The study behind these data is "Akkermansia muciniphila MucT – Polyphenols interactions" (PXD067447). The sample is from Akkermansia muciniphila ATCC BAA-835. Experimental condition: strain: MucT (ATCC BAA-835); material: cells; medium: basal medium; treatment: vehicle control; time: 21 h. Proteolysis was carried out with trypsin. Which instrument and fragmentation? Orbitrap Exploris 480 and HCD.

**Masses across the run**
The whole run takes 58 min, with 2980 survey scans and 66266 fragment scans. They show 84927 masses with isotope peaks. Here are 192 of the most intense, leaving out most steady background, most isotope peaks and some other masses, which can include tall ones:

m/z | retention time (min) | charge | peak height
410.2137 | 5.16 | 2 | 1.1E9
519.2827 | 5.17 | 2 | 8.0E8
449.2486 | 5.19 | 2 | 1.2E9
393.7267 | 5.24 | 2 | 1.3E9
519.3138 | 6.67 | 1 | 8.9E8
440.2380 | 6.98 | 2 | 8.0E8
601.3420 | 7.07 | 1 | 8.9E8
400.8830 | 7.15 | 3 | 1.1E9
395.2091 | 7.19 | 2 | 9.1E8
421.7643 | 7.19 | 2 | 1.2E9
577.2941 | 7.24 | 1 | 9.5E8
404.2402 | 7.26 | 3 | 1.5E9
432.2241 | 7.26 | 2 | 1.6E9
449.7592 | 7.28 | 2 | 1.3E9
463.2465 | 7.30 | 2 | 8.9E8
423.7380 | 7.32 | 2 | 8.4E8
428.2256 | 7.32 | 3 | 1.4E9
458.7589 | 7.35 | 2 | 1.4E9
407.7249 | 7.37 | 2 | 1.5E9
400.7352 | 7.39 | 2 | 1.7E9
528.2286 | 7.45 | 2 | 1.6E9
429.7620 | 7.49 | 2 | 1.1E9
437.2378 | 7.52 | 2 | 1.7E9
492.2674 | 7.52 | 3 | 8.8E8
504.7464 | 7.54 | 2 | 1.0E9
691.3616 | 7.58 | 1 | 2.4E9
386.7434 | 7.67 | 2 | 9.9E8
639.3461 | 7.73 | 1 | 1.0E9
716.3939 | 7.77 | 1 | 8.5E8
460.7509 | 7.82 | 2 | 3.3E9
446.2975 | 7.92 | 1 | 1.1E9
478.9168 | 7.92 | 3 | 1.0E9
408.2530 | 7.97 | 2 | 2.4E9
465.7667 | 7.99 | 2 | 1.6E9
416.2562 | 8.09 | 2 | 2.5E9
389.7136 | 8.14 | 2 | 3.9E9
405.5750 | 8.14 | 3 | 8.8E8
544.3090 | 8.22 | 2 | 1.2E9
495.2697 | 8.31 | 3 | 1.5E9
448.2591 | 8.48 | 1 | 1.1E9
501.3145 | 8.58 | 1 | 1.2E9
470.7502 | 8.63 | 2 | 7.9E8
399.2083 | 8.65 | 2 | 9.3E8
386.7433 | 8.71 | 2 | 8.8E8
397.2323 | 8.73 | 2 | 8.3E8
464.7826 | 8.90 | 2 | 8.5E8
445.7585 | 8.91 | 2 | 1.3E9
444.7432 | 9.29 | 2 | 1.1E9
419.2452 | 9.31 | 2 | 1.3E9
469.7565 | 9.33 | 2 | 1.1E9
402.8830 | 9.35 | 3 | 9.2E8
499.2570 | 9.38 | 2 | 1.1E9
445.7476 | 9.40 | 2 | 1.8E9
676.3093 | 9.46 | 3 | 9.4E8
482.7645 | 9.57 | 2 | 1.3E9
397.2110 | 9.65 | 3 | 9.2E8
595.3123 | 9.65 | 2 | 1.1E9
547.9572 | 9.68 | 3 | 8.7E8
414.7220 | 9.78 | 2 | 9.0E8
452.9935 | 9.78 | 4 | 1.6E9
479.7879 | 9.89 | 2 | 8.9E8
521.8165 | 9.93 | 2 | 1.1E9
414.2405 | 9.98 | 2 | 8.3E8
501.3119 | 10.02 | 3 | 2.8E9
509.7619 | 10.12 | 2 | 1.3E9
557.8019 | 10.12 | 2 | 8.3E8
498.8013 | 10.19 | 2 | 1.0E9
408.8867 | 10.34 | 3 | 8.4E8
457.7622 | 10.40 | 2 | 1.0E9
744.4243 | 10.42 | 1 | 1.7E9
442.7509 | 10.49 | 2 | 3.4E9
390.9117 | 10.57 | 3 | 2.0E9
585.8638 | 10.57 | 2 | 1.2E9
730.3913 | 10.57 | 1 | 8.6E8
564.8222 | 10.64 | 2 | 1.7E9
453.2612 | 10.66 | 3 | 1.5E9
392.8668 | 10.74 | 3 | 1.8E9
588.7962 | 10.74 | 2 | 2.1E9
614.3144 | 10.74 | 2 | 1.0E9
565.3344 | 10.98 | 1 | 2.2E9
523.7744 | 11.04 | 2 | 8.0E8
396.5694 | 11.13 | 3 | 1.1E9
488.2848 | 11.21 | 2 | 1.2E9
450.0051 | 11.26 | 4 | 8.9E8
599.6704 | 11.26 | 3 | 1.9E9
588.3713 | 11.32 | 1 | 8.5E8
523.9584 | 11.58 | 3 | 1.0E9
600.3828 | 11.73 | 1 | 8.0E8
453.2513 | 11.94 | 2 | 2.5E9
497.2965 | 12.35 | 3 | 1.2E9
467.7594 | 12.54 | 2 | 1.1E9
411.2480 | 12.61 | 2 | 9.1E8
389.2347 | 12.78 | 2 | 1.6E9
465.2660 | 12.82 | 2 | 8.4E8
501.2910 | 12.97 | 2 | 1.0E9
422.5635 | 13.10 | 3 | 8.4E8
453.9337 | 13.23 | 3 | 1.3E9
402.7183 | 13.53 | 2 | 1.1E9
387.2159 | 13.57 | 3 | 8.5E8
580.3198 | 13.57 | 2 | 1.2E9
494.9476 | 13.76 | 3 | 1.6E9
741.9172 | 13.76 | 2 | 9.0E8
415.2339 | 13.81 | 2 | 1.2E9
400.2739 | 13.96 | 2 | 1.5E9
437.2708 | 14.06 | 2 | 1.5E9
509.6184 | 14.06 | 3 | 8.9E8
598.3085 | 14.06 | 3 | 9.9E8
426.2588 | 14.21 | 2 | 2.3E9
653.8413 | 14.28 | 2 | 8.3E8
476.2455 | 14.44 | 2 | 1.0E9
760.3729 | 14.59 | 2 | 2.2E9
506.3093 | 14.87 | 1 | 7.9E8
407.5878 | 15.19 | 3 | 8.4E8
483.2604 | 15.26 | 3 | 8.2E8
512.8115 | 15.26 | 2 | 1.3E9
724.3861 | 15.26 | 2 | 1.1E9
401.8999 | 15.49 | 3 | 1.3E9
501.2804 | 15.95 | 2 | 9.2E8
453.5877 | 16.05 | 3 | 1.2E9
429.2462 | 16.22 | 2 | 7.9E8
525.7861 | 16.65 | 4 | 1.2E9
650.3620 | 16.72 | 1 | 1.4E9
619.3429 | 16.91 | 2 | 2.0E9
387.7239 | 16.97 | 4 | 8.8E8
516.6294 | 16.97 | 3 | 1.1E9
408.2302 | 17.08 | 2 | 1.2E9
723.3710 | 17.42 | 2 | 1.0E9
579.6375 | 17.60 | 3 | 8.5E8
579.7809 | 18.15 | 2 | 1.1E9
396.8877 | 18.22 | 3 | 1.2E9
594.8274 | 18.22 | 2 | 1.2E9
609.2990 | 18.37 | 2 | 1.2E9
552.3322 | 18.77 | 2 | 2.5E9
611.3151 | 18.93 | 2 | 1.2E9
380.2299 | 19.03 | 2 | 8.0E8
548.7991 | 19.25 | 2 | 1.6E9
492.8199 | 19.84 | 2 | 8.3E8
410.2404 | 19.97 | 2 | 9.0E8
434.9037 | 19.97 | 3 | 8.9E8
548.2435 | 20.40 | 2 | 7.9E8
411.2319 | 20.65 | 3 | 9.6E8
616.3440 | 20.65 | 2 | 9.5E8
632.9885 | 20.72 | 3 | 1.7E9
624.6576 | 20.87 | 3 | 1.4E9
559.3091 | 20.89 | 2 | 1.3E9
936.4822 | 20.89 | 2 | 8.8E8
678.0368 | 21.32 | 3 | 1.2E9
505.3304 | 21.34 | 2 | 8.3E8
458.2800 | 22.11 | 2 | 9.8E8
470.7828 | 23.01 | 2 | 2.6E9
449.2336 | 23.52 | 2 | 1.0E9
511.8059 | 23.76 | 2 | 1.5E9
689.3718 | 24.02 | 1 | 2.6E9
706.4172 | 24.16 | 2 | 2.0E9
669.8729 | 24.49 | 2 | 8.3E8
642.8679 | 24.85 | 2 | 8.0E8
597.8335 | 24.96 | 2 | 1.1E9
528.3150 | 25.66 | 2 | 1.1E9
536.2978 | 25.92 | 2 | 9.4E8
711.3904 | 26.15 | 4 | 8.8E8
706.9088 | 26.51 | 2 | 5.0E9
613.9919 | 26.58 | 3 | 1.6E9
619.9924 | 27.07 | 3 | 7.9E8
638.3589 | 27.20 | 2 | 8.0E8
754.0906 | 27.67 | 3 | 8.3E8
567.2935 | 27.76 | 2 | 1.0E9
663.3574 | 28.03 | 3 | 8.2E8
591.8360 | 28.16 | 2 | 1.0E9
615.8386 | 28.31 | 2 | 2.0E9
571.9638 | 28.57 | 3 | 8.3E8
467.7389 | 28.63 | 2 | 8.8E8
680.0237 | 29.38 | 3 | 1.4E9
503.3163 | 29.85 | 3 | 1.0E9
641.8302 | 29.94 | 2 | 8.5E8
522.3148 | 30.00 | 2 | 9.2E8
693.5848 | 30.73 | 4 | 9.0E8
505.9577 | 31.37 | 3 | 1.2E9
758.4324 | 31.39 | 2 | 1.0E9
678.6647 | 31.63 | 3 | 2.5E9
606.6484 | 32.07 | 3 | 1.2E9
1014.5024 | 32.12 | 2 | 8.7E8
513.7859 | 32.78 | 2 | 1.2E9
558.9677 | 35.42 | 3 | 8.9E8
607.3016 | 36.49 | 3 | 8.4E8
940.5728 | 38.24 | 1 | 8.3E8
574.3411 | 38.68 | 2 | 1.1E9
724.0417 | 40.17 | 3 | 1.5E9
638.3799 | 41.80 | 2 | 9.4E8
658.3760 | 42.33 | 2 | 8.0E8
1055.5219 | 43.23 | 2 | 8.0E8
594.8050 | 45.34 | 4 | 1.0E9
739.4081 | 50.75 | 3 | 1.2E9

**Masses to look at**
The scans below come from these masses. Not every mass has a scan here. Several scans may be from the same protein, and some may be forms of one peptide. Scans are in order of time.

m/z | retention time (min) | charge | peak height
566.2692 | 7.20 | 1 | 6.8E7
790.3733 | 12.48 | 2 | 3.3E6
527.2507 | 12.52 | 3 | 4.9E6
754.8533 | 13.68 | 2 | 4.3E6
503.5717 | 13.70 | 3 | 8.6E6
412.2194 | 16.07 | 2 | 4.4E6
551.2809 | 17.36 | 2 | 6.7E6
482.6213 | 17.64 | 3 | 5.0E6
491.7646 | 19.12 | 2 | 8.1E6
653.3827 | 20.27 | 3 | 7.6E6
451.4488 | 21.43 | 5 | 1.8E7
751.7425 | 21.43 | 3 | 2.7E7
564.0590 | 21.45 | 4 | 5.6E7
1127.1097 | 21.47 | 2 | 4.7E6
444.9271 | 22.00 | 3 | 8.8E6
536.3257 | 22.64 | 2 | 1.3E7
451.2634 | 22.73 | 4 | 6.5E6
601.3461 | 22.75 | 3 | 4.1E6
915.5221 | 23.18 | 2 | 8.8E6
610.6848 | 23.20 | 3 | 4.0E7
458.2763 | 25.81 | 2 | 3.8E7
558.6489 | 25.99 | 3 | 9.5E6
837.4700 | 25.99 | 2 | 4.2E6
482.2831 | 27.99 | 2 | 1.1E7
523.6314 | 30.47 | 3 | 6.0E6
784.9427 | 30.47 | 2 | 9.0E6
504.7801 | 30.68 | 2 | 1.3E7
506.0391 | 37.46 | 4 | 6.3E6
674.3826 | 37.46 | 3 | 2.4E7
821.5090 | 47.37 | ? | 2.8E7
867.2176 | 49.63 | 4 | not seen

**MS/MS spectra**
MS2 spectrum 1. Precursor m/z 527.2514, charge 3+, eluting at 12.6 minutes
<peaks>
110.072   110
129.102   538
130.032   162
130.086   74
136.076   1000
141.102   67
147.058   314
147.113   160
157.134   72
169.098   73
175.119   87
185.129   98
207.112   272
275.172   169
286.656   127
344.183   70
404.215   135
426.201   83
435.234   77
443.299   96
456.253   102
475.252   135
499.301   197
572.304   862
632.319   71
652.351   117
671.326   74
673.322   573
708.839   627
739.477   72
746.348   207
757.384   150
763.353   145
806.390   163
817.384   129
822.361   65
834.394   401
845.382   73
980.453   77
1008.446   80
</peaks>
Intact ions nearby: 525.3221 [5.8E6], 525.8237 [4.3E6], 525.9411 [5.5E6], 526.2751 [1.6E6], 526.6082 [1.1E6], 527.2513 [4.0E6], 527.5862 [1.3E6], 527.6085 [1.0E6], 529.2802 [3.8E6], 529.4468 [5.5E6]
Leading candidate: YAGRPSMAC[Propionamide]PAEGAK
Reliability: 0.90
Close rivals: none close
From: oxoglutarate dehydrogenase (succinyl-transferring) (Amuc_1693, B2UM67)
Peak assignments: [(129.102, "y1-H2O"), (130.086, "y1-NH3"), (136.076, "imm(Y)"), (141.102, "int(PA-CO)"), (147.113, "y1"), (169.098, "int(PA)"), (207.112, "a2"), (275.172, "y3"), (286.656, "y6(2+)"), (404.215, "y4"), (426.201, "int(PAEGA)"), (475.252, "y5"), (572.304, "y6"), (632.319, "b6"), (673.322, "y13(2+)"), (708.839, "y14(2+)"), (746.348, "y7"), (763.353, "b7"), (817.384, "y8"), (834.394, "b8"), (1008.446, "b9")]

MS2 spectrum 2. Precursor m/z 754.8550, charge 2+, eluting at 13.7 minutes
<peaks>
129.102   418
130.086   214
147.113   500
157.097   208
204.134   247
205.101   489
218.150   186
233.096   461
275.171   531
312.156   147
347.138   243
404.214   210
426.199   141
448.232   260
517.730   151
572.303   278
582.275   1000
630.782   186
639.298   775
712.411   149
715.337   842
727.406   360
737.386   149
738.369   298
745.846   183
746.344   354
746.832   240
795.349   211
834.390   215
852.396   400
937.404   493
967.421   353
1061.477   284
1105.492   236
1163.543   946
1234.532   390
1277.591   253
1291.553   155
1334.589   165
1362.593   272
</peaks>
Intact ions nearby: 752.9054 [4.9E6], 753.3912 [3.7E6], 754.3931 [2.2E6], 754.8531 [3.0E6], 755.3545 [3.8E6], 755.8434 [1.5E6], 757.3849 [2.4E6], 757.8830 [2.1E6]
Relative to scan 1, the neutral mass is about 71.04 Da lighter. The peaks in common include scan 1's b8, y1, y3, y4 and y6. Moved by the same mass: scan 1's b9 to 937.404, y8 to 746.344.
Leading candidate: YAGRPSMACPAEGAK
Reliability: 0.99
Close rivals: none close
From: oxoglutarate dehydrogenase (succinyl-transferring) (Amuc_1693, B2UM67)
Peak assignments: [(129.102, "y1-H2O"), (130.086, "y1-NH3"), (147.113, "y1"), (218.150, "y2"), (275.171, "y3"), (404.214, "y4"), (426.199, "int(PAEGA)"), (448.232, "b4"), (517.730, "b10(2+)"), (572.303, "y6"), (745.846, "p-H2O(2+)"), (746.344, "y8"), (834.390, "b8"), (937.404, "b9"), (1061.477, "y11"), (1105.492, "b11"), (1234.532, "b12"), (1291.553, "b13"), (1362.593, "b14")]

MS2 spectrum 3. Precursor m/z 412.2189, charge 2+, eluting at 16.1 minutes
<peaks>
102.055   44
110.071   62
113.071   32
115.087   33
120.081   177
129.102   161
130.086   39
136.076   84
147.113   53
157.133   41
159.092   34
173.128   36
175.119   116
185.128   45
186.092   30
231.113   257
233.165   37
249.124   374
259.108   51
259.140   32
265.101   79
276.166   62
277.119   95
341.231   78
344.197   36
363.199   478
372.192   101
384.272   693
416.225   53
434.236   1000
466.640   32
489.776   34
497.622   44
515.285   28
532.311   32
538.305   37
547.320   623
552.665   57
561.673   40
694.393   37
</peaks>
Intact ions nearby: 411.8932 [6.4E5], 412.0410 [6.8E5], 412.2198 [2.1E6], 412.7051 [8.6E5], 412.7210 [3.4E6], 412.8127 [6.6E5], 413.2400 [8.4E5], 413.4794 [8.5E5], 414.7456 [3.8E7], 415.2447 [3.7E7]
Leading candidate: EFLASTR
Reliability: 0.98
Close rivals: none close
From: oxoglutarate dehydrogenase (succinyl-transferring) (Amuc_1693, B2UM67)
Peak assignments: [(102.055, "a1"), (120.081, "imm(F)"), (157.133, "int(LA-CO)"), (175.119, "y1"), (185.128, "int(LA)"), (249.124, "a2"), (259.108, "b2-H2O"), (259.140, "y2-NH3"), (276.166, "y2"), (277.119, "b2"), (363.199, "y3"), (372.192, "b3-H2O"), (416.225, "y4-H2O"), (434.236, "y4"), (547.320, "y5"), (694.393, "y6")]

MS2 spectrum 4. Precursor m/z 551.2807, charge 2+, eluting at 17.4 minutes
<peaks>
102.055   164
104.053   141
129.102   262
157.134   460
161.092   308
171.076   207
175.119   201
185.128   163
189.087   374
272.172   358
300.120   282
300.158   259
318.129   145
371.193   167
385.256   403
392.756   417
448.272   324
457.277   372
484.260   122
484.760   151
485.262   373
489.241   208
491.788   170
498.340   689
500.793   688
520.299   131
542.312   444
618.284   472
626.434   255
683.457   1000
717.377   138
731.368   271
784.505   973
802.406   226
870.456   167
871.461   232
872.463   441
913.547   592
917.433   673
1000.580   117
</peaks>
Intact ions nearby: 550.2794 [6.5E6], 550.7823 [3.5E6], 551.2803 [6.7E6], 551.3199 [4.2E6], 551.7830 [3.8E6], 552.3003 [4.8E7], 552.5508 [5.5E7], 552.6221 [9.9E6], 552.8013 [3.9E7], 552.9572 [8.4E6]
Leading candidate: AIDAIEAEGGR
Reliability: 0.99
Close rivals: none close
From: Orotate phosphoribosyltransferase (pyrE, B2UPP1)
Peak assignments: [(102.055, "imm(E)"), (157.134, "a2"), (175.119, "y1"), (185.128, "b2"), (300.158, "b3"), (371.193, "b4"), (489.241, "y5"), (618.284, "y6"), (731.368, "y7"), (802.406, "y8"), (917.433, "y9")]

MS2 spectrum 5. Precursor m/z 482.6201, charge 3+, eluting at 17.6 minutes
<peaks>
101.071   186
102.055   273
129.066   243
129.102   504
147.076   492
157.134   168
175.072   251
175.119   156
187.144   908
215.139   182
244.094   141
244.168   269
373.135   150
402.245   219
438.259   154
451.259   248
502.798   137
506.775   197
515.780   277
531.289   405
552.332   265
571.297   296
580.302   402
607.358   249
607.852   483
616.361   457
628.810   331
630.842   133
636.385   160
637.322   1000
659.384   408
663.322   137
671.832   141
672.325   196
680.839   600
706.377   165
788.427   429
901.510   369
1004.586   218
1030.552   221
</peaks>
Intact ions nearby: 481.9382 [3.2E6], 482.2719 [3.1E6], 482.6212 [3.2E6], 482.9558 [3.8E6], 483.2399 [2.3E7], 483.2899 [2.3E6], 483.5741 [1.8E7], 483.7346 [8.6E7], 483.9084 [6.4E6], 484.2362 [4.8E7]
Leading candidate: TLQVFTVRKEPK
Reliability: 0.90
Close rivals: none close
From: Orotate phosphoribosyltransferase (pyrE, B2UPP1)
Peak assignments: [(101.071, "imm(Q)"), (102.055, "imm(E)"), (129.102, "y1-H2O"), (187.144, "a2"), (215.139, "b2"), (244.168, "y2"), (502.798, "y8(2+)"), (552.332, "y9(2+)"), (607.358, "y10-H2O(2+)"), (607.852, "y10-NH3(2+)"), (616.361, "y10(2+)"), (1004.586, "y8")]
Apparently also in the isolation window: SSNEELEKELNR, 3+, precursor 483.24. Ions: b2 175.072, y1 175.119, y3 402.245, y4 531.289, y5 659.384, y6 788.427, y7 901.510, y8 1030.552

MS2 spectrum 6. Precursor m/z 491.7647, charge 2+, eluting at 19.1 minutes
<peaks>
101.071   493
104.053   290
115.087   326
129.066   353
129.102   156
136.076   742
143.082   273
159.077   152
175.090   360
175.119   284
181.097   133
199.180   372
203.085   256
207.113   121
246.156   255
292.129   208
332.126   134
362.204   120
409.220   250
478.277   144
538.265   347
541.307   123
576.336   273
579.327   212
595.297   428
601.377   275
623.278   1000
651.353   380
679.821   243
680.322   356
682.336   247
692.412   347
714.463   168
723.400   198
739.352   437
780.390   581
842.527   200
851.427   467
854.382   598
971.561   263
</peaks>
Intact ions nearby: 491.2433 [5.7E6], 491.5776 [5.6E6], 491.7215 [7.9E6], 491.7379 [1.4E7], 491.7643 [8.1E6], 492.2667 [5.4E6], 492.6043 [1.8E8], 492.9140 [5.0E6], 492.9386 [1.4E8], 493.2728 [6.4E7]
Leading candidate: TGTFTLASGK
Reliability: 0.90
Close rivals: none close
From: Orotate phosphoribosyltransferase (pyrE, B2UPP1)
Peak assignments: [(129.102, "y1-H2O"), (159.077, "b2"), (362.204, "y4"), (576.336, "y6"), (723.400, "y7")]
Apparently also in the isolation window: GADGSWYAR, 2+, precursor 491.72. Ions: b2 129.066, y1 175.119, y2 246.156, y3 409.220, y4 595.297, y6 739.352, y7 854.382

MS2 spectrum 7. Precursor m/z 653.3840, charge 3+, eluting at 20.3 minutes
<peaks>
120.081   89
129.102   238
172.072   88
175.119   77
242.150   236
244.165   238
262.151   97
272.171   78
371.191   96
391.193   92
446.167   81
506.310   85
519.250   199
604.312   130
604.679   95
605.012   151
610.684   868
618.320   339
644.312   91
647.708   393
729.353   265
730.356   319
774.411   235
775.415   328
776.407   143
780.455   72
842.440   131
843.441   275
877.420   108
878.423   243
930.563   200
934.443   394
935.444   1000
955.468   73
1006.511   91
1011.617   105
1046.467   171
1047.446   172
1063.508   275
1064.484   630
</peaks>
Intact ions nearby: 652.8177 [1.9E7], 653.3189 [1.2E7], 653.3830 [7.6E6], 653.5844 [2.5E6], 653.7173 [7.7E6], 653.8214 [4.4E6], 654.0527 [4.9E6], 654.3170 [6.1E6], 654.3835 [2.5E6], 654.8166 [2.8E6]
Leading candidate: RIEARPTAAALYGTALRK
Reliability: 0.60
Close rivals: something else, probability 0.40
From: oxoglutarate dehydrogenase (succinyl-transferring) (Amuc_1693, B2UM67), if the peptide is right
Peak assignments: [(129.102, "y1-H2O"), (647.708, "p-NH3(3+)"), (780.455, "y15(2+)")]
Apparently also in the isolation window: AGLEGCGVVQESR, 2+, precursor 652.82. Ions: y1 175.119, b3 242.150, y2 262.151, b4 371.191, y3 391.193, y4 519.250, y5 618.320, y7 774.411, y8 877.420, y9 934.443

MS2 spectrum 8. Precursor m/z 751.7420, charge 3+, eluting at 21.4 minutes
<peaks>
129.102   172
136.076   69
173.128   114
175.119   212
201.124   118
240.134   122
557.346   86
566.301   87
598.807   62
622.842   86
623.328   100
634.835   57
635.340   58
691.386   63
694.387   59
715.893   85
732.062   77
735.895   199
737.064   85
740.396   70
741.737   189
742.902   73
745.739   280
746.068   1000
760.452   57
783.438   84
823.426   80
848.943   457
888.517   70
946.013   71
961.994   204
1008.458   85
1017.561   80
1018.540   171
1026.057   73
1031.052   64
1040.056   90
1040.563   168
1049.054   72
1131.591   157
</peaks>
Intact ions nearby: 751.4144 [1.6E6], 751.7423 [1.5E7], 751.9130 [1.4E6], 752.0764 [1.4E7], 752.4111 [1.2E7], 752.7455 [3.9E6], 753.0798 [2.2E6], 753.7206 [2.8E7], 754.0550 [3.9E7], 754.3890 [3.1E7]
Leading candidate: SLLSRPEAVSPHREFLASTR
Reliability: 0.90
Close rivals: none close
From: oxoglutarate dehydrogenase (succinyl-transferring) (Amuc_1693, B2UM67)
Peak assignments: [(173.128, "a2"), (175.119, "y1"), (201.124, "b2"), (557.346, "b5"), (598.807, "y10-NH3(2+)"), (694.387, "y6"), (715.893, "b13(2+)"), (735.895, "y13(2+)"), (745.739, "p-H2O(3+)"), (746.068, "p-NH3(3+)"), (783.438, "b7"), (823.426, "y7"), (848.943, "y15(2+)"), (946.013, "b17(2+)"), (961.994, "y17-NH3(2+)"), (1018.540, "y18-NH3(2+)"), (1031.052, "b19-H2O(2+)"), (1040.056, "b19(2+)"), (1040.563, "b10")]

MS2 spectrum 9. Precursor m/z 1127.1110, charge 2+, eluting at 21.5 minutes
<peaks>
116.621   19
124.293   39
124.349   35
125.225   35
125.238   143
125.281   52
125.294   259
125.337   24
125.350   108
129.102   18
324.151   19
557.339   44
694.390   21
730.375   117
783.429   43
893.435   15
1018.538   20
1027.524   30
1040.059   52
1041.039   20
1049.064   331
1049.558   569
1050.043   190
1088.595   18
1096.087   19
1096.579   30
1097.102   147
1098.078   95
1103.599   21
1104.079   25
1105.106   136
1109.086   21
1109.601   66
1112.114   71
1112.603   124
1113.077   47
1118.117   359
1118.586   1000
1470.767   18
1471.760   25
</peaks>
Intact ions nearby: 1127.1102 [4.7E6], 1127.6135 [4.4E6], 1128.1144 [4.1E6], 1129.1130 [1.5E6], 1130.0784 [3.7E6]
Same neutral mass as scan 8, in a different charge state and at about the same time. The peaks in common include scan 8's b5, b7, b19(2+) and y6.
Leading candidate: SLLSRPEAVSPHREFLASTR
Reliability: 0.60
Close rivals: something else, probability 0.40
From: oxoglutarate dehydrogenase (succinyl-transferring) (Amuc_1693, B2UM67), if the peptide is right
Peak assignments: [(557.339, "b5"), (694.390, "y6"), (783.429, "b7"), (1018.538, "y18-NH3(2+)"), (1040.059, "b19(2+)"), (1118.117, "p-H2O(2+)"), (1118.586, "p-NH3(2+)"), (1470.767, "y13"), (1471.760, "y13 M+1")]

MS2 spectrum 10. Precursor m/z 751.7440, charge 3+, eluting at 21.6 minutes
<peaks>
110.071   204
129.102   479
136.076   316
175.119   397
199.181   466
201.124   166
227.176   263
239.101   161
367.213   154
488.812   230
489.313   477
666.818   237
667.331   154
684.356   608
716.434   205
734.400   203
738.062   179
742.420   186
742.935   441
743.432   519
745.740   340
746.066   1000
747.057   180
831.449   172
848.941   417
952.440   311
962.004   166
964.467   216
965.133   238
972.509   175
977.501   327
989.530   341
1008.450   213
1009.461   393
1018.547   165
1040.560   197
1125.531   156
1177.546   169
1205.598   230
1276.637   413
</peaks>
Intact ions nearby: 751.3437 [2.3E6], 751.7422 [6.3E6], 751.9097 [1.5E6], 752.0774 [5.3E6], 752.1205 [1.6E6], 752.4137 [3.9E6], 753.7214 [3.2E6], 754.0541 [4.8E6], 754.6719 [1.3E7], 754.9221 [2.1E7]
The same precursor as scan 8 and at about the same time. Recurring here: that scan's b2, y1 and y15(2+).
Leading candidate: SLLSRPEAVSPHREFLASTR
Reliability: 0.90
Close rivals: none close
From: oxoglutarate dehydrogenase (succinyl-transferring) (Amuc_1693, B2UM67)
Peak assignments: [(110.071, "imm(H)"), (175.119, "y1"), (201.124, "b2"), (667.331, "int(PHREF)"), (745.740, "p-H2O(3+)"), (746.066, "p-NH3(3+)"), (848.941, "y15(2+)"), (962.004, "y17-NH3(2+)"), (989.530, "b18(2+)"), (1018.547, "y18-NH3(2+)")]

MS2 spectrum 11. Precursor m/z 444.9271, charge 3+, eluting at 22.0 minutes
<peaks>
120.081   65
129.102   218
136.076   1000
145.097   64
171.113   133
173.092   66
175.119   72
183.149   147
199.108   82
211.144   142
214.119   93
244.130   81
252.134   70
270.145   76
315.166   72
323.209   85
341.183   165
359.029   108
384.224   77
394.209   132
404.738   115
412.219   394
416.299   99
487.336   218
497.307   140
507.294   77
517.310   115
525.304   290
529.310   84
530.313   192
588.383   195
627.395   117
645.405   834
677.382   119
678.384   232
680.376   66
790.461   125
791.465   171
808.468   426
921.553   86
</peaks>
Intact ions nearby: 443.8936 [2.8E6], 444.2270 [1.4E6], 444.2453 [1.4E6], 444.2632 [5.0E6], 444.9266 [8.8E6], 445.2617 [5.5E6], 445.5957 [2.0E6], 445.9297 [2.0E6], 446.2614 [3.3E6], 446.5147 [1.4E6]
Leading candidate: PTAAALYGTALRK
Reliability: 0.99
Close rivals: none close
From: oxoglutarate dehydrogenase (succinyl-transferring) (Amuc_1693, B2UM67)
Peak assignments: [(129.102, "y1-H2O"), (136.076, "imm(Y)"), (145.097, "int(TA-CO)"), (171.113, "a2"), (173.092, "int(TA)"), (199.108, "b2"), (214.119, "int(AAA)"), (244.130, "int(TAA)"), (252.134, "b3-H2O"), (270.145, "b3"), (315.166, "int(TAAA)"), (323.209, "y6(2+)"), (341.183, "b4"), (384.224, "a5"), (394.209, "b5-H2O"), (404.738, "y7(2+)"), (412.219, "b5"), (416.299, "y3"), (487.336, "y4"), (497.307, "a6"), (507.294, "b6-H2O"), (525.304, "b6"), (588.383, "y5"), (627.395, "y6-H2O"), (645.405, "y6"), (790.461, "y7-H2O"), (808.468, "y7"), (921.553, "y8")]

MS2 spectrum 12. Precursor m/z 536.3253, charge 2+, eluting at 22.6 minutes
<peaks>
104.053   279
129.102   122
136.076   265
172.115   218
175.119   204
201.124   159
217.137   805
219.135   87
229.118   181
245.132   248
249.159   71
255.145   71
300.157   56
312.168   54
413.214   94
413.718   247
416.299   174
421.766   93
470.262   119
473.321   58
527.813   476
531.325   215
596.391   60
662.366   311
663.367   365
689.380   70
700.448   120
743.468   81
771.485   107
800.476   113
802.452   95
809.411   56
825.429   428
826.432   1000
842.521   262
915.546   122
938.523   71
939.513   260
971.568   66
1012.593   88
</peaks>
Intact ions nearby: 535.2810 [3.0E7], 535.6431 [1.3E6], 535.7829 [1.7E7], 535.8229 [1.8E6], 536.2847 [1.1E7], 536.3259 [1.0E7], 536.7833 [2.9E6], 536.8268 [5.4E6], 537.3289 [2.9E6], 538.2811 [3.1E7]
Leading candidate: RLIAAAFGPR
Reliability: 0.50
Close rivals: RLLAAAFGPR, probability 0.50
From: oxoglutarate dehydrogenase (succinyl-transferring) (Amuc_1693, B2UM67)
Peak assignments, taking the likeliest candidate: [(175.119, "y1"), (255.145, "y2-NH3"), (312.168, "y3-NH3"), (527.813, "p-NH3(2+)"), (596.391, "b6"), (689.380, "y7"), (743.468, "b7"), (800.476, "b8"), (802.452, "y8"), (915.546, "y9")]
Apparently also in the isolation window: MLYMDKIR, 2+, precursor 535.28. Ions: b2 245.132, y3 416.299, y4 531.325, y5 662.366, y6 825.429, y7 938.523

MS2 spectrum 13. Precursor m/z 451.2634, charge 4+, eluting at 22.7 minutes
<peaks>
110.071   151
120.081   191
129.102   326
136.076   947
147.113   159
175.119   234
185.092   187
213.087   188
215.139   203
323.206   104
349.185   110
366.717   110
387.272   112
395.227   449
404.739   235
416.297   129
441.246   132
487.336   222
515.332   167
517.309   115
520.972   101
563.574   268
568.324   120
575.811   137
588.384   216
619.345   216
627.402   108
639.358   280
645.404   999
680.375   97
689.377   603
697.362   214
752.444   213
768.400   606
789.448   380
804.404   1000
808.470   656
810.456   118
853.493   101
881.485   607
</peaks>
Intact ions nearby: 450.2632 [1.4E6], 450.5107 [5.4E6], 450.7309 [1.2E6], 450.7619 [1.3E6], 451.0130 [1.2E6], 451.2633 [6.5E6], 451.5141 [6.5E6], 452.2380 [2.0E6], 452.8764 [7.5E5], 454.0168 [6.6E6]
Against scan 11, the neutral mass is about 469.27 Da heavier. Shared peaks include that scan's y3, y4, y5, y6, y6(2+), y7 and y7(2+). Shifted by that mass: scan 11's b5 to 881.485 (b9 here).
Leading candidate: IEARPTAAALYGTALRK
Reliability: 0.99
Close rivals: none close
From: oxoglutarate dehydrogenase (succinyl-transferring) (Amuc_1693, B2UM67)
Peak assignments: [(129.102, "y1-H2O"), (136.076, "imm(Y)"), (147.113, "y1"), (215.139, "a2"), (323.206, "y6(2+)"), (404.739, "y7(2+)"), (416.297, "y3"), (441.246, "b9(2+)"), (487.336, "y4"), (588.384, "y5"), (645.404, "y6"), (808.470, "y7"), (853.493, "a9"), (881.485, "b9")]

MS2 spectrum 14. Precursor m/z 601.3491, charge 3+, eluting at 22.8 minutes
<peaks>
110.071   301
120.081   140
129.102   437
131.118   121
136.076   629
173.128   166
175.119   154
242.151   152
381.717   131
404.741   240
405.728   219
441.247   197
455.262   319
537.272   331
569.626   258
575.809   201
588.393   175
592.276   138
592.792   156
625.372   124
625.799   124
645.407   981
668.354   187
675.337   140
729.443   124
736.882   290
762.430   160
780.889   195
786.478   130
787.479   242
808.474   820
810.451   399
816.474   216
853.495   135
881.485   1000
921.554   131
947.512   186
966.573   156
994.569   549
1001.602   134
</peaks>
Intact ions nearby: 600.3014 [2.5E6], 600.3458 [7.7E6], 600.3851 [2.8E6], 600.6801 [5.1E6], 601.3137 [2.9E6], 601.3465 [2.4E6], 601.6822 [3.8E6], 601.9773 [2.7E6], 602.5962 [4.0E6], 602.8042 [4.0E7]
The same neutral mass as scan 13, at another charge and at about the same time. The peaks in common include scan 13's b9, b9(2+), y5, y6, y7 and y7(2+).
Leading candidate: IEARPTAAALYGTALRK
Reliability: 0.90
Close rivals: none close
From: oxoglutarate dehydrogenase (succinyl-transferring) (Amuc_1693, B2UM67)
Peak assignments: [(129.102, "y1-H2O"), (136.076, "imm(Y)"), (404.741, "y7(2+)"), (405.728, "b8(2+)"), (441.247, "b9(2+)"), (588.393, "y5"), (645.407, "y6"), (808.474, "y7"), (810.451, "b8"), (853.495, "a9"), (881.485, "b9"), (921.554, "y8"), (966.573, "a10"), (994.569, "b10")]

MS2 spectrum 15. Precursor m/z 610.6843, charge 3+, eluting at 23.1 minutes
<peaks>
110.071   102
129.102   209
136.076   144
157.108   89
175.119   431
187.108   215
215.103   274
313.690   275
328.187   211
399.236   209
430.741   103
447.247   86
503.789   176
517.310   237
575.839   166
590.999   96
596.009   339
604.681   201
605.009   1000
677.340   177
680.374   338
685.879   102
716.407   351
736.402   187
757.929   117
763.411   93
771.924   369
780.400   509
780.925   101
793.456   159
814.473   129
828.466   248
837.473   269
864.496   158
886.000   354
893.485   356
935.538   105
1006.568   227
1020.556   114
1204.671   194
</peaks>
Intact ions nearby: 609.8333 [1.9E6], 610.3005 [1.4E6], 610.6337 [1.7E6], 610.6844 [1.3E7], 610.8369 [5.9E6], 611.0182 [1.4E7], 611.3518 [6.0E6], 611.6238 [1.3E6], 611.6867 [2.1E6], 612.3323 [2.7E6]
Leading candidate: RIEARPTAAALYGTALR
Reliability: 0.99
Close rivals: none close
From: oxoglutarate dehydrogenase (succinyl-transferring) (Amuc_1693, B2UM67)
Peak assignments: [(136.076, "imm(Y)"), (157.108, "y1-H2O"), (175.119, "y1"), (313.690, "b5(2+)"), (399.236, "b3"), (503.789, "y10(2+)"), (517.310, "y5"), (575.839, "b11(2+)"), (604.681, "p-H2O(3+)"), (605.009, "p-NH3(3+)"), (680.374, "y6"), (685.879, "b13(2+)"), (716.407, "y14(2+)"), (736.402, "b14(2+)"), (763.411, "b15-NH3(2+)"), (771.924, "b15(2+)"), (780.925, "y15(2+)"), (793.456, "y7"), (828.466, "b16(2+)"), (837.473, "y16(2+)"), (864.496, "y8"), (935.538, "y9"), (1006.568, "y10"), (1020.556, "b10-NH3"), (1204.671, "y12")]

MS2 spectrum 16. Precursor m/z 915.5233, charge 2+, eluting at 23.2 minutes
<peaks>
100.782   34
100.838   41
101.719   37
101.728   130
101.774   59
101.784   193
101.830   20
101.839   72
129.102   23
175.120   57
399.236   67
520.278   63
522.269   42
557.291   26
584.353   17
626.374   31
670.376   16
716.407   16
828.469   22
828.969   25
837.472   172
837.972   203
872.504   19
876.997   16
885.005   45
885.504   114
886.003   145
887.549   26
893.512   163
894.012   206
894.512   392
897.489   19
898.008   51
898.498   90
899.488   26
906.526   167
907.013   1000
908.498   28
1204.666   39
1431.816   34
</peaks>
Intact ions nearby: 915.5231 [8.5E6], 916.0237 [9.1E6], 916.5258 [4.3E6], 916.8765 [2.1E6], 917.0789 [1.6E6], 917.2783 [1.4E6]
Same neutral mass as scan 15, in a different charge state and at about the same time. The peaks in common include that scan's b3, b16(2+), y1, y12, y14(2+) and y16(2+).
Leading candidate: RIEARPTAAALYGTALR
Reliability: 0.90
Close rivals: none close
From: oxoglutarate dehydrogenase (succinyl-transferring) (Amuc_1693, B2UM67)
Peak assignments: [(175.120, "y1"), (399.236, "b3"), (626.374, "b5"), (716.407, "y14(2+)"), (828.469, "b16(2+)"), (828.969, "b16(2+) M+1"), (837.472, "y16(2+)"), (837.972, "y16(2+) M+1"), (906.526, "p-H2O(2+)"), (907.013, "p-NH3(2+)"), (1204.666, "y12"), (1431.816, "y14")]

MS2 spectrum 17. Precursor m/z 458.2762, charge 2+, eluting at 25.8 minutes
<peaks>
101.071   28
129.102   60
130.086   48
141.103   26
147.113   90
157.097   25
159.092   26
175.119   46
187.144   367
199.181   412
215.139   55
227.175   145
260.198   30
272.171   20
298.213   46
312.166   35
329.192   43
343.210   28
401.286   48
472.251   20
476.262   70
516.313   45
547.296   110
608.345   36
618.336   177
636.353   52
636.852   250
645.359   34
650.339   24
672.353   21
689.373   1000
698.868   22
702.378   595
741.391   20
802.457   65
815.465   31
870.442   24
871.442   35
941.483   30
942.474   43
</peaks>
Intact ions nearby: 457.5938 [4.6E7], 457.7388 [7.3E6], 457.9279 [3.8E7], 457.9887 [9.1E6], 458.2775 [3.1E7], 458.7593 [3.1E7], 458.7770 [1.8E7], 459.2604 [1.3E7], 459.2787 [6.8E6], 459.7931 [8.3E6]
Leading candidate: LIAAAFGPR
Reliability: 0.50
Close rivals: LLAAAFGPR, probability 0.50
From: oxoglutarate dehydrogenase (succinyl-transferring) (Amuc_1693, B2UM67)
Peak assignments, taking the likeliest candidate: [(175.119, "y1"), (199.181, "a2"), (227.175, "b2"), (272.171, "y2"), (298.213, "b3"), (312.166, "y3-NH3"), (329.192, "y3"), (476.262, "y4"), (547.296, "y5"), (618.336, "y6"), (672.353, "y7-NH3"), (689.373, "y7"), (802.457, "y8")]
Apparently also in the isolation window: TLGEDILR, 2+, precursor 458.76. Ions: b2 215.139, y3 401.286, y4 516.313, y5 645.359, y6 702.378, y7 815.465

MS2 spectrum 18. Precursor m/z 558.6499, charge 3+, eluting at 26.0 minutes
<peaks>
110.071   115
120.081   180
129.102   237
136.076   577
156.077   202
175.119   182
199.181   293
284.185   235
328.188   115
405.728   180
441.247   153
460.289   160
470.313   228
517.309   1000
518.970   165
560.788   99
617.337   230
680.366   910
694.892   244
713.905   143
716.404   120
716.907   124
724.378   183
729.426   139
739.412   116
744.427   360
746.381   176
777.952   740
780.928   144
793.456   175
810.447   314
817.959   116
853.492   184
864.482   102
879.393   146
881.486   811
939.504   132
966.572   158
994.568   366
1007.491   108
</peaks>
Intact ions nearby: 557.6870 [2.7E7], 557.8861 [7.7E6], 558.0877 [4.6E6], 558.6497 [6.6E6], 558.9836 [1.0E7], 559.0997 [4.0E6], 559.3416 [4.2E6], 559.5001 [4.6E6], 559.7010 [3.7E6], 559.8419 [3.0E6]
Compared with scan 13, this peptide measures about 128.10 Da lighter. Recurring here: scan 13's b9 and b9(2+). Moved by the same mass: scan 13's y5 to 460.289 (y4 here), y6 to 517.309 (y5 here), y7 to 680.366 (y6 here).
Leading candidate: IEARPTAAALYGTALR
Reliability: 0.99
Close rivals: none close
From: oxoglutarate dehydrogenase (succinyl-transferring) (Amuc_1693, B2UM67)
Peak assignments: [(136.076, "imm(Y)"), (175.119, "y1"), (405.728, "b8(2+)"), (441.247, "b9(2+)"), (460.289, "y4"), (517.309, "y5"), (680.366, "y6"), (716.404, "y14(2+)"), (716.907, "y14(2+) M+1"), (739.412, "b7"), (780.928, "y15(2+)"), (793.456, "y7"), (810.447, "b8"), (853.492, "a9"), (881.486, "b9"), (966.572, "a10"), (994.568, "b10")]

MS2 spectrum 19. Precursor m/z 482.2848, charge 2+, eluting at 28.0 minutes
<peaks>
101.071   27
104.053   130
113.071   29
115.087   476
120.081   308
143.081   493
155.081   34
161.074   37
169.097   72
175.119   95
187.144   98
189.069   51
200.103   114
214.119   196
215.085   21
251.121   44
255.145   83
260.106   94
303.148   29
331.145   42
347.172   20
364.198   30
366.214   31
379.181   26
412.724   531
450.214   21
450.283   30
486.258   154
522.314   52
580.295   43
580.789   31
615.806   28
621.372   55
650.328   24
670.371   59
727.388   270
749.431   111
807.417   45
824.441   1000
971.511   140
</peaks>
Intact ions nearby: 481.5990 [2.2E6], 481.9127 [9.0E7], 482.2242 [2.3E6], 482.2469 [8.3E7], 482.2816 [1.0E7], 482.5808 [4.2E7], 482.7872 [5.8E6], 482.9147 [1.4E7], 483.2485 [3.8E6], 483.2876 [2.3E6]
Leading candidate: TLQVFTVR
Reliability: 0.90
Close rivals: none close
From: Orotate phosphoribosyltransferase (pyrE, B2UPP1)
Peak assignments: [(101.071, "imm(Q)"), (120.081, "imm(F)"), (175.119, "y1"), (187.144, "a2"), (366.214, "y6-H2O(2+)"), (621.372, "y5"), (749.431, "y6")]
Apparently also in the isolation window: AAAAGMFPGGYFKR, 3+, precursor 481.91. Ions: b2 143.081, b3 214.119, y3 450.283, y5 670.371, y6 727.388, y7 824.441, y8 971.511

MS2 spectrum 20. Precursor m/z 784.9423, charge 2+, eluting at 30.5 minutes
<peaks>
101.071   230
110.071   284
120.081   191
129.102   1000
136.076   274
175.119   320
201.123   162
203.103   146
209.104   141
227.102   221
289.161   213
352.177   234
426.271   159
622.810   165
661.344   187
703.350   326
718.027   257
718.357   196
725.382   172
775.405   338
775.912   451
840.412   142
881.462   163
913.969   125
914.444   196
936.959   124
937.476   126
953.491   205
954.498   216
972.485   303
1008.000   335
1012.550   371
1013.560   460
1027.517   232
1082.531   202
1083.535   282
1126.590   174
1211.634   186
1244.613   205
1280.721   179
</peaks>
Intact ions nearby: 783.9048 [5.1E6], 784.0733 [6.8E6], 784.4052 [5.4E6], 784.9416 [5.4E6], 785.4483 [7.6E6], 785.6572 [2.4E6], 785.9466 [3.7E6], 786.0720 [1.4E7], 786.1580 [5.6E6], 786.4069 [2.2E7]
Leading candidate: VAAALVLLDREEGGR
Reliability: 0.90
Close rivals: none close
From: Orotate phosphoribosyltransferase (pyrE, B2UPP1)
Peak assignments: [(175.119, "y1"), (289.161, "y3"), (426.271, "b5"), (703.350, "y6"), (1027.517, "y9-NH3"), (1126.590, "y10-NH3"), (1280.721, "b12")]

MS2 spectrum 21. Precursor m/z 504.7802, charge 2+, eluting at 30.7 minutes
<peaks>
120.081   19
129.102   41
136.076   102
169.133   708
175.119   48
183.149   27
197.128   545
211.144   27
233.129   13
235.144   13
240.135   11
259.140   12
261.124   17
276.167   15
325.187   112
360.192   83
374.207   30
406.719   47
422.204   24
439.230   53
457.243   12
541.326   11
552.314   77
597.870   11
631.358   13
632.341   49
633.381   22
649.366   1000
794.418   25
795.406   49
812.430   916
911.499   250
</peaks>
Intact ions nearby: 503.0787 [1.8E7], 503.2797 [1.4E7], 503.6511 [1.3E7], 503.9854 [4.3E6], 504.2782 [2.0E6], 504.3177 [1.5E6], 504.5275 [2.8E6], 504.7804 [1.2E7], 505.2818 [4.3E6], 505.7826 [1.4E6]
Leading candidate: PVYPLYTR
Reliability: 0.99
Close rivals: none close
From: Orotate phosphoribosyltransferase (pyrE, B2UPP1)
Peak assignments: [(136.076, "imm(Y)"), (169.133, "a2"), (175.119, "y1"), (183.149, "int(PL-CO)"), (197.128, "b2"), (211.144, "int(PL)"), (233.129, "int(YP-CO)"), (259.140, "y2-NH3"), (261.124, "int(YP)"), (276.167, "y2"), (325.187, "y5(2+)"), (360.192, "b3"), (374.207, "int(YPL)"), (406.719, "y6(2+)"), (422.204, "y3-NH3"), (439.230, "y3"), (457.243, "b4"), (552.314, "y4"), (631.358, "y5-H2O"), (632.341, "y5-NH3"), (649.366, "y5"), (794.418, "y6-H2O"), (795.406, "y6-NH3"), (812.430, "y6"), (911.499, "y7")]

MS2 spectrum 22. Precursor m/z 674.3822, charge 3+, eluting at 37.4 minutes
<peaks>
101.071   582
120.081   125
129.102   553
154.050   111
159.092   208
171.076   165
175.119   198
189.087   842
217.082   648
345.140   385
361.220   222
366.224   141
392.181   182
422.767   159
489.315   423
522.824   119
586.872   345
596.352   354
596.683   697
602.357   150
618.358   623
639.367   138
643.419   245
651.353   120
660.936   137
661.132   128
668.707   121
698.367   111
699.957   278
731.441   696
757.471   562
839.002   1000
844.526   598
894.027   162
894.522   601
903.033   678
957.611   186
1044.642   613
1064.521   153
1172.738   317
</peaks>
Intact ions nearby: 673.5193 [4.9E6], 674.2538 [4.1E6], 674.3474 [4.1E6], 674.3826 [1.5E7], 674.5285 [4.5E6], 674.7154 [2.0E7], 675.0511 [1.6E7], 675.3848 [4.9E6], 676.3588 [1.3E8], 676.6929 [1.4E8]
Leading candidate: SEQYDLLKSILLEKSVR
Reliability: 0.99
Close rivals: none close
From: Orotate phosphoribosyltransferase (pyrE, B2UPP1)
Peak assignments: [(101.071, "imm(Q)"), (175.119, "y1"), (189.087, "a2"), (217.082, "b2"), (345.140, "b3"), (361.220, "y3"), (366.224, "y6(2+)"), (392.181, "int(YDL)"), (422.767, "y7(2+)"), (489.315, "y4"), (522.824, "y9(2+)"), (586.872, "y10(2+)"), (602.357, "y15(3+)"), (618.358, "y5"), (643.419, "y11(2+)"), (668.707, "p-NH3(3+)"), (699.957, "y12(2+)"), (731.441, "y6"), (757.471, "y13(2+)"), (839.002, "y14(2+)"), (844.526, "y7"), (894.027, "y15-H2O(2+)"), (894.522, "y15-NH3(2+)"), (903.033, "y15(2+)"), (957.611, "y8"), (1044.642, "y9"), (1064.521, "b9"), (1172.738, "y10")]

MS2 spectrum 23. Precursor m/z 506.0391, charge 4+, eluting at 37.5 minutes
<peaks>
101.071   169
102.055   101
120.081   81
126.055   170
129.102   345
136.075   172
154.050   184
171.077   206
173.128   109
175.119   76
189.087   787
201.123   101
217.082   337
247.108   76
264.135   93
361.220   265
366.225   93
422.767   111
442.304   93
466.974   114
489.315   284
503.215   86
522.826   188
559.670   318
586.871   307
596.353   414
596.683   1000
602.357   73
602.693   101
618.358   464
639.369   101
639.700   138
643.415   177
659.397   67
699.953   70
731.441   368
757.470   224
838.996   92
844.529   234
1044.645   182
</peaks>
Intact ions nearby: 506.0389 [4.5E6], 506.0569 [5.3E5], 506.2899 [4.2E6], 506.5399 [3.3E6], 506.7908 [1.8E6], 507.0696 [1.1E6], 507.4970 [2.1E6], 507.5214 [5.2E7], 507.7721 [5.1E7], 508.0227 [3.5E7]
The same neutral mass as scan 22, in a different charge state and at about the same time. The peaks in common include scan 22's y9, y9(2+), y10(2+), y11(2+), y12(2+), y13(2+), y14(2+) and y15(3+).
Leading candidate: SEQYDLLKSILLEKSVR
Reliability: 0.99
Close rivals: none close
From: Orotate phosphoribosyltransferase (pyrE, B2UPP1)
Peak assignments: [(101.071, "imm(Q)"), (102.055, "imm(E)"), (136.075, "imm(Y)"), (173.128, "int(SI-CO)"), (175.119, "y1"), (189.087, "a2"), (201.123, "int(SI)"), (217.082, "b2"), (361.220, "y3"), (366.225, "y6(2+)"), (422.767, "y7(2+)"), (442.304, "int(LLKS)"), (466.974, "y12(3+)"), (489.315, "y4"), (522.826, "y9(2+)"), (559.670, "y14(3+)"), (586.871, "y10(2+)"), (602.357, "y15(3+)"), (602.693, "y15(3+) M+1"), (618.358, "y5"), (643.415, "y11(2+)"), (699.953, "y12(2+)"), (731.441, "y6"), (757.470, "y13(2+)"), (838.996, "y14(2+)"), (844.529, "y7"), (1044.645, "y9")]

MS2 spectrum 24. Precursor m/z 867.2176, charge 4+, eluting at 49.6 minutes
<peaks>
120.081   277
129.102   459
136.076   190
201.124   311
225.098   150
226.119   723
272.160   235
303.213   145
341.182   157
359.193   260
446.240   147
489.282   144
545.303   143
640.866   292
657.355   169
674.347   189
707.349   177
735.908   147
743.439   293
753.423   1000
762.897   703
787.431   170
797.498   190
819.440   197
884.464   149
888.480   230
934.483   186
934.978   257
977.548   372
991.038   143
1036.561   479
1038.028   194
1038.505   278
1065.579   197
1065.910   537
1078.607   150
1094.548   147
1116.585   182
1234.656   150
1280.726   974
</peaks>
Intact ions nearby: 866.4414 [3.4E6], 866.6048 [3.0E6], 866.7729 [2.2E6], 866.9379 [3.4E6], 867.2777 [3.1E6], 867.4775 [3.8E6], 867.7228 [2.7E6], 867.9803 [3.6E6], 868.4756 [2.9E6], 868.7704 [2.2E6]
Leading candidate: TGISPELFQRVGSILTELPDSFTPHPTLEKR
Reliability: 0.90
Close rivals: none close
From: oxoglutarate dehydrogenase (succinyl-transferring) (Amuc_1693, B2UM67)
Peak assignments: [(120.081, "imm(F)"), (272.160, "b3"), (303.213, "y2"), (341.182, "b4-H2O"), (359.193, "b4"), (489.282, "y8(2+)"), (743.439, "y6"), (762.897, "y13(2+)"), (819.440, "y14(2+)"), (934.483, "y16(2+)"), (934.978, "y16(2+) M+1"), (977.548, "y8"), (991.038, "y17(2+)"), (1036.561, "y27(3+)"), (1065.579, "y28(3+)"), (1065.910, "y28(3+) M+1"), (1078.607, "y9")]
Apparently also in the isolation window: AKREAEELSAAQEVAAKISGLTVDLTLEVGQGGK, 4+, precursor 867.97. Ions: y5 446.240, y6 545.303, y7 674.347, y8 787.431, y9 888.480

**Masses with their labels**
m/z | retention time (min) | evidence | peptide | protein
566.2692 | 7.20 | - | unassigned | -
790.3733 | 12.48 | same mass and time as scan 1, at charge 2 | YAGRPSMAC[Propionamide]PAEGAK | oxoglutarate dehydrogenase (succinyl-transferring) (B2UM67)
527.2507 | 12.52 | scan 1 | YAGRPSMAC[Propionamide]PAEGAK | oxoglutarate dehydrogenase (succinyl-transferring) (B2UM67)
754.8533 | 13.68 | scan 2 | YAGRPSMACPAEGAK | oxoglutarate dehydrogenase (succinyl-transferring) (B2UM67)
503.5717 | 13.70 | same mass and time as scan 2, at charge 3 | YAGRPSMACPAEGAK | oxoglutarate dehydrogenase (succinyl-transferring) (B2UM67)
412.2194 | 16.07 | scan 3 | EFLASTR | oxoglutarate dehydrogenase (succinyl-transferring) (B2UM67)
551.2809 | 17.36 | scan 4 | AIDAIEAEGGR | pyrE
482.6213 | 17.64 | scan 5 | TLQVFTVRKEPK | pyrE
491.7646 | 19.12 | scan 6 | TGTFTLASGK | pyrE
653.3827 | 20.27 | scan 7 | RIEARPTAAALYGTALRK (uncertain) | oxoglutarate dehydrogenase (succinyl-transferring) (B2UM67), if the peptide is right
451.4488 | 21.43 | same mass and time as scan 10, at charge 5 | SLLSRPEAVSPHREFLASTR | oxoglutarate dehydrogenase (succinyl-transferring) (B2UM67)
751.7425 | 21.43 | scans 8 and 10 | SLLSRPEAVSPHREFLASTR | oxoglutarate dehydrogenase (succinyl-transferring) (B2UM67)
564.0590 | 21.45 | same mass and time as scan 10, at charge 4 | SLLSRPEAVSPHREFLASTR | oxoglutarate dehydrogenase (succinyl-transferring) (B2UM67)
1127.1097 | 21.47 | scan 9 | SLLSRPEAVSPHREFLASTR (uncertain) | oxoglutarate dehydrogenase (succinyl-transferring) (B2UM67), if the peptide is right
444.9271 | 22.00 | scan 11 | PTAAALYGTALRK | oxoglutarate dehydrogenase (succinyl-transferring) (B2UM67)
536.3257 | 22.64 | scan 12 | RLIAAAFGPR (I or L uncertain) | oxoglutarate dehydrogenase (succinyl-transferring) (B2UM67)
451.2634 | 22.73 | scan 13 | IEARPTAAALYGTALRK | oxoglutarate dehydrogenase (succinyl-transferring) (B2UM67)
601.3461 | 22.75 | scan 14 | IEARPTAAALYGTALRK | oxoglutarate dehydrogenase (succinyl-transferring) (B2UM67)
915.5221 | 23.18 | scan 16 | RIEARPTAAALYGTALR | oxoglutarate dehydrogenase (succinyl-transferring) (B2UM67)
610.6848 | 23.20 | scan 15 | RIEARPTAAALYGTALR | oxoglutarate dehydrogenase (succinyl-transferring) (B2UM67)
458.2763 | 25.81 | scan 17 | LIAAAFGPR (I or L uncertain) | oxoglutarate dehydrogenase (succinyl-transferring) (B2UM67)
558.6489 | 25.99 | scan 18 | IEARPTAAALYGTALR | oxoglutarate dehydrogenase (succinyl-transferring) (B2UM67)
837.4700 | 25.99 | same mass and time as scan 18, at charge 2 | IEARPTAAALYGTALR | oxoglutarate dehydrogenase (succinyl-transferring) (B2UM67)
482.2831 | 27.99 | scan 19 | TLQVFTVR | pyrE
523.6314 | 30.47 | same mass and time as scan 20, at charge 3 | VAAALVLLDREEGGR | pyrE
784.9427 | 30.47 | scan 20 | VAAALVLLDREEGGR | pyrE
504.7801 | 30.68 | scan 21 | PVYPLYTR | pyrE
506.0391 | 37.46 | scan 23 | SEQYDLLKSILLEKSVR | pyrE
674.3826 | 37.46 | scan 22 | SEQYDLLKSILLEKSVR | pyrE
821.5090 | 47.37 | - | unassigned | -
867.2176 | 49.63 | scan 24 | TGISPELFQRVGSILTELPDSFTPHPTLEKR | oxoglutarate dehydrogenase (succinyl-transferring) (B2UM67)

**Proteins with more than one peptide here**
- Scans 1, 2, 3, 8, 10, 11, 12, 13, 14, 15, 16, 17, 18 and 24: 10 peptides of oxoglutarate dehydrogenase (succinyl-transferring) (Amuc_1693, B2UM67). These scans cover residues 460-477, 532-562, 766-785, 886-900 and 909-918 of its 921 residues. Scans 7 and 9 may belong here too.
- Scans 4, 5, 6, 19, 20, 21, 22 and 23: 7 peptides of Orotate phosphoribosyltransferase (pyrE, B2UPP1). These scans cover residues 2-28, 97-108, 142-167 and 176-183 of its 189 residues.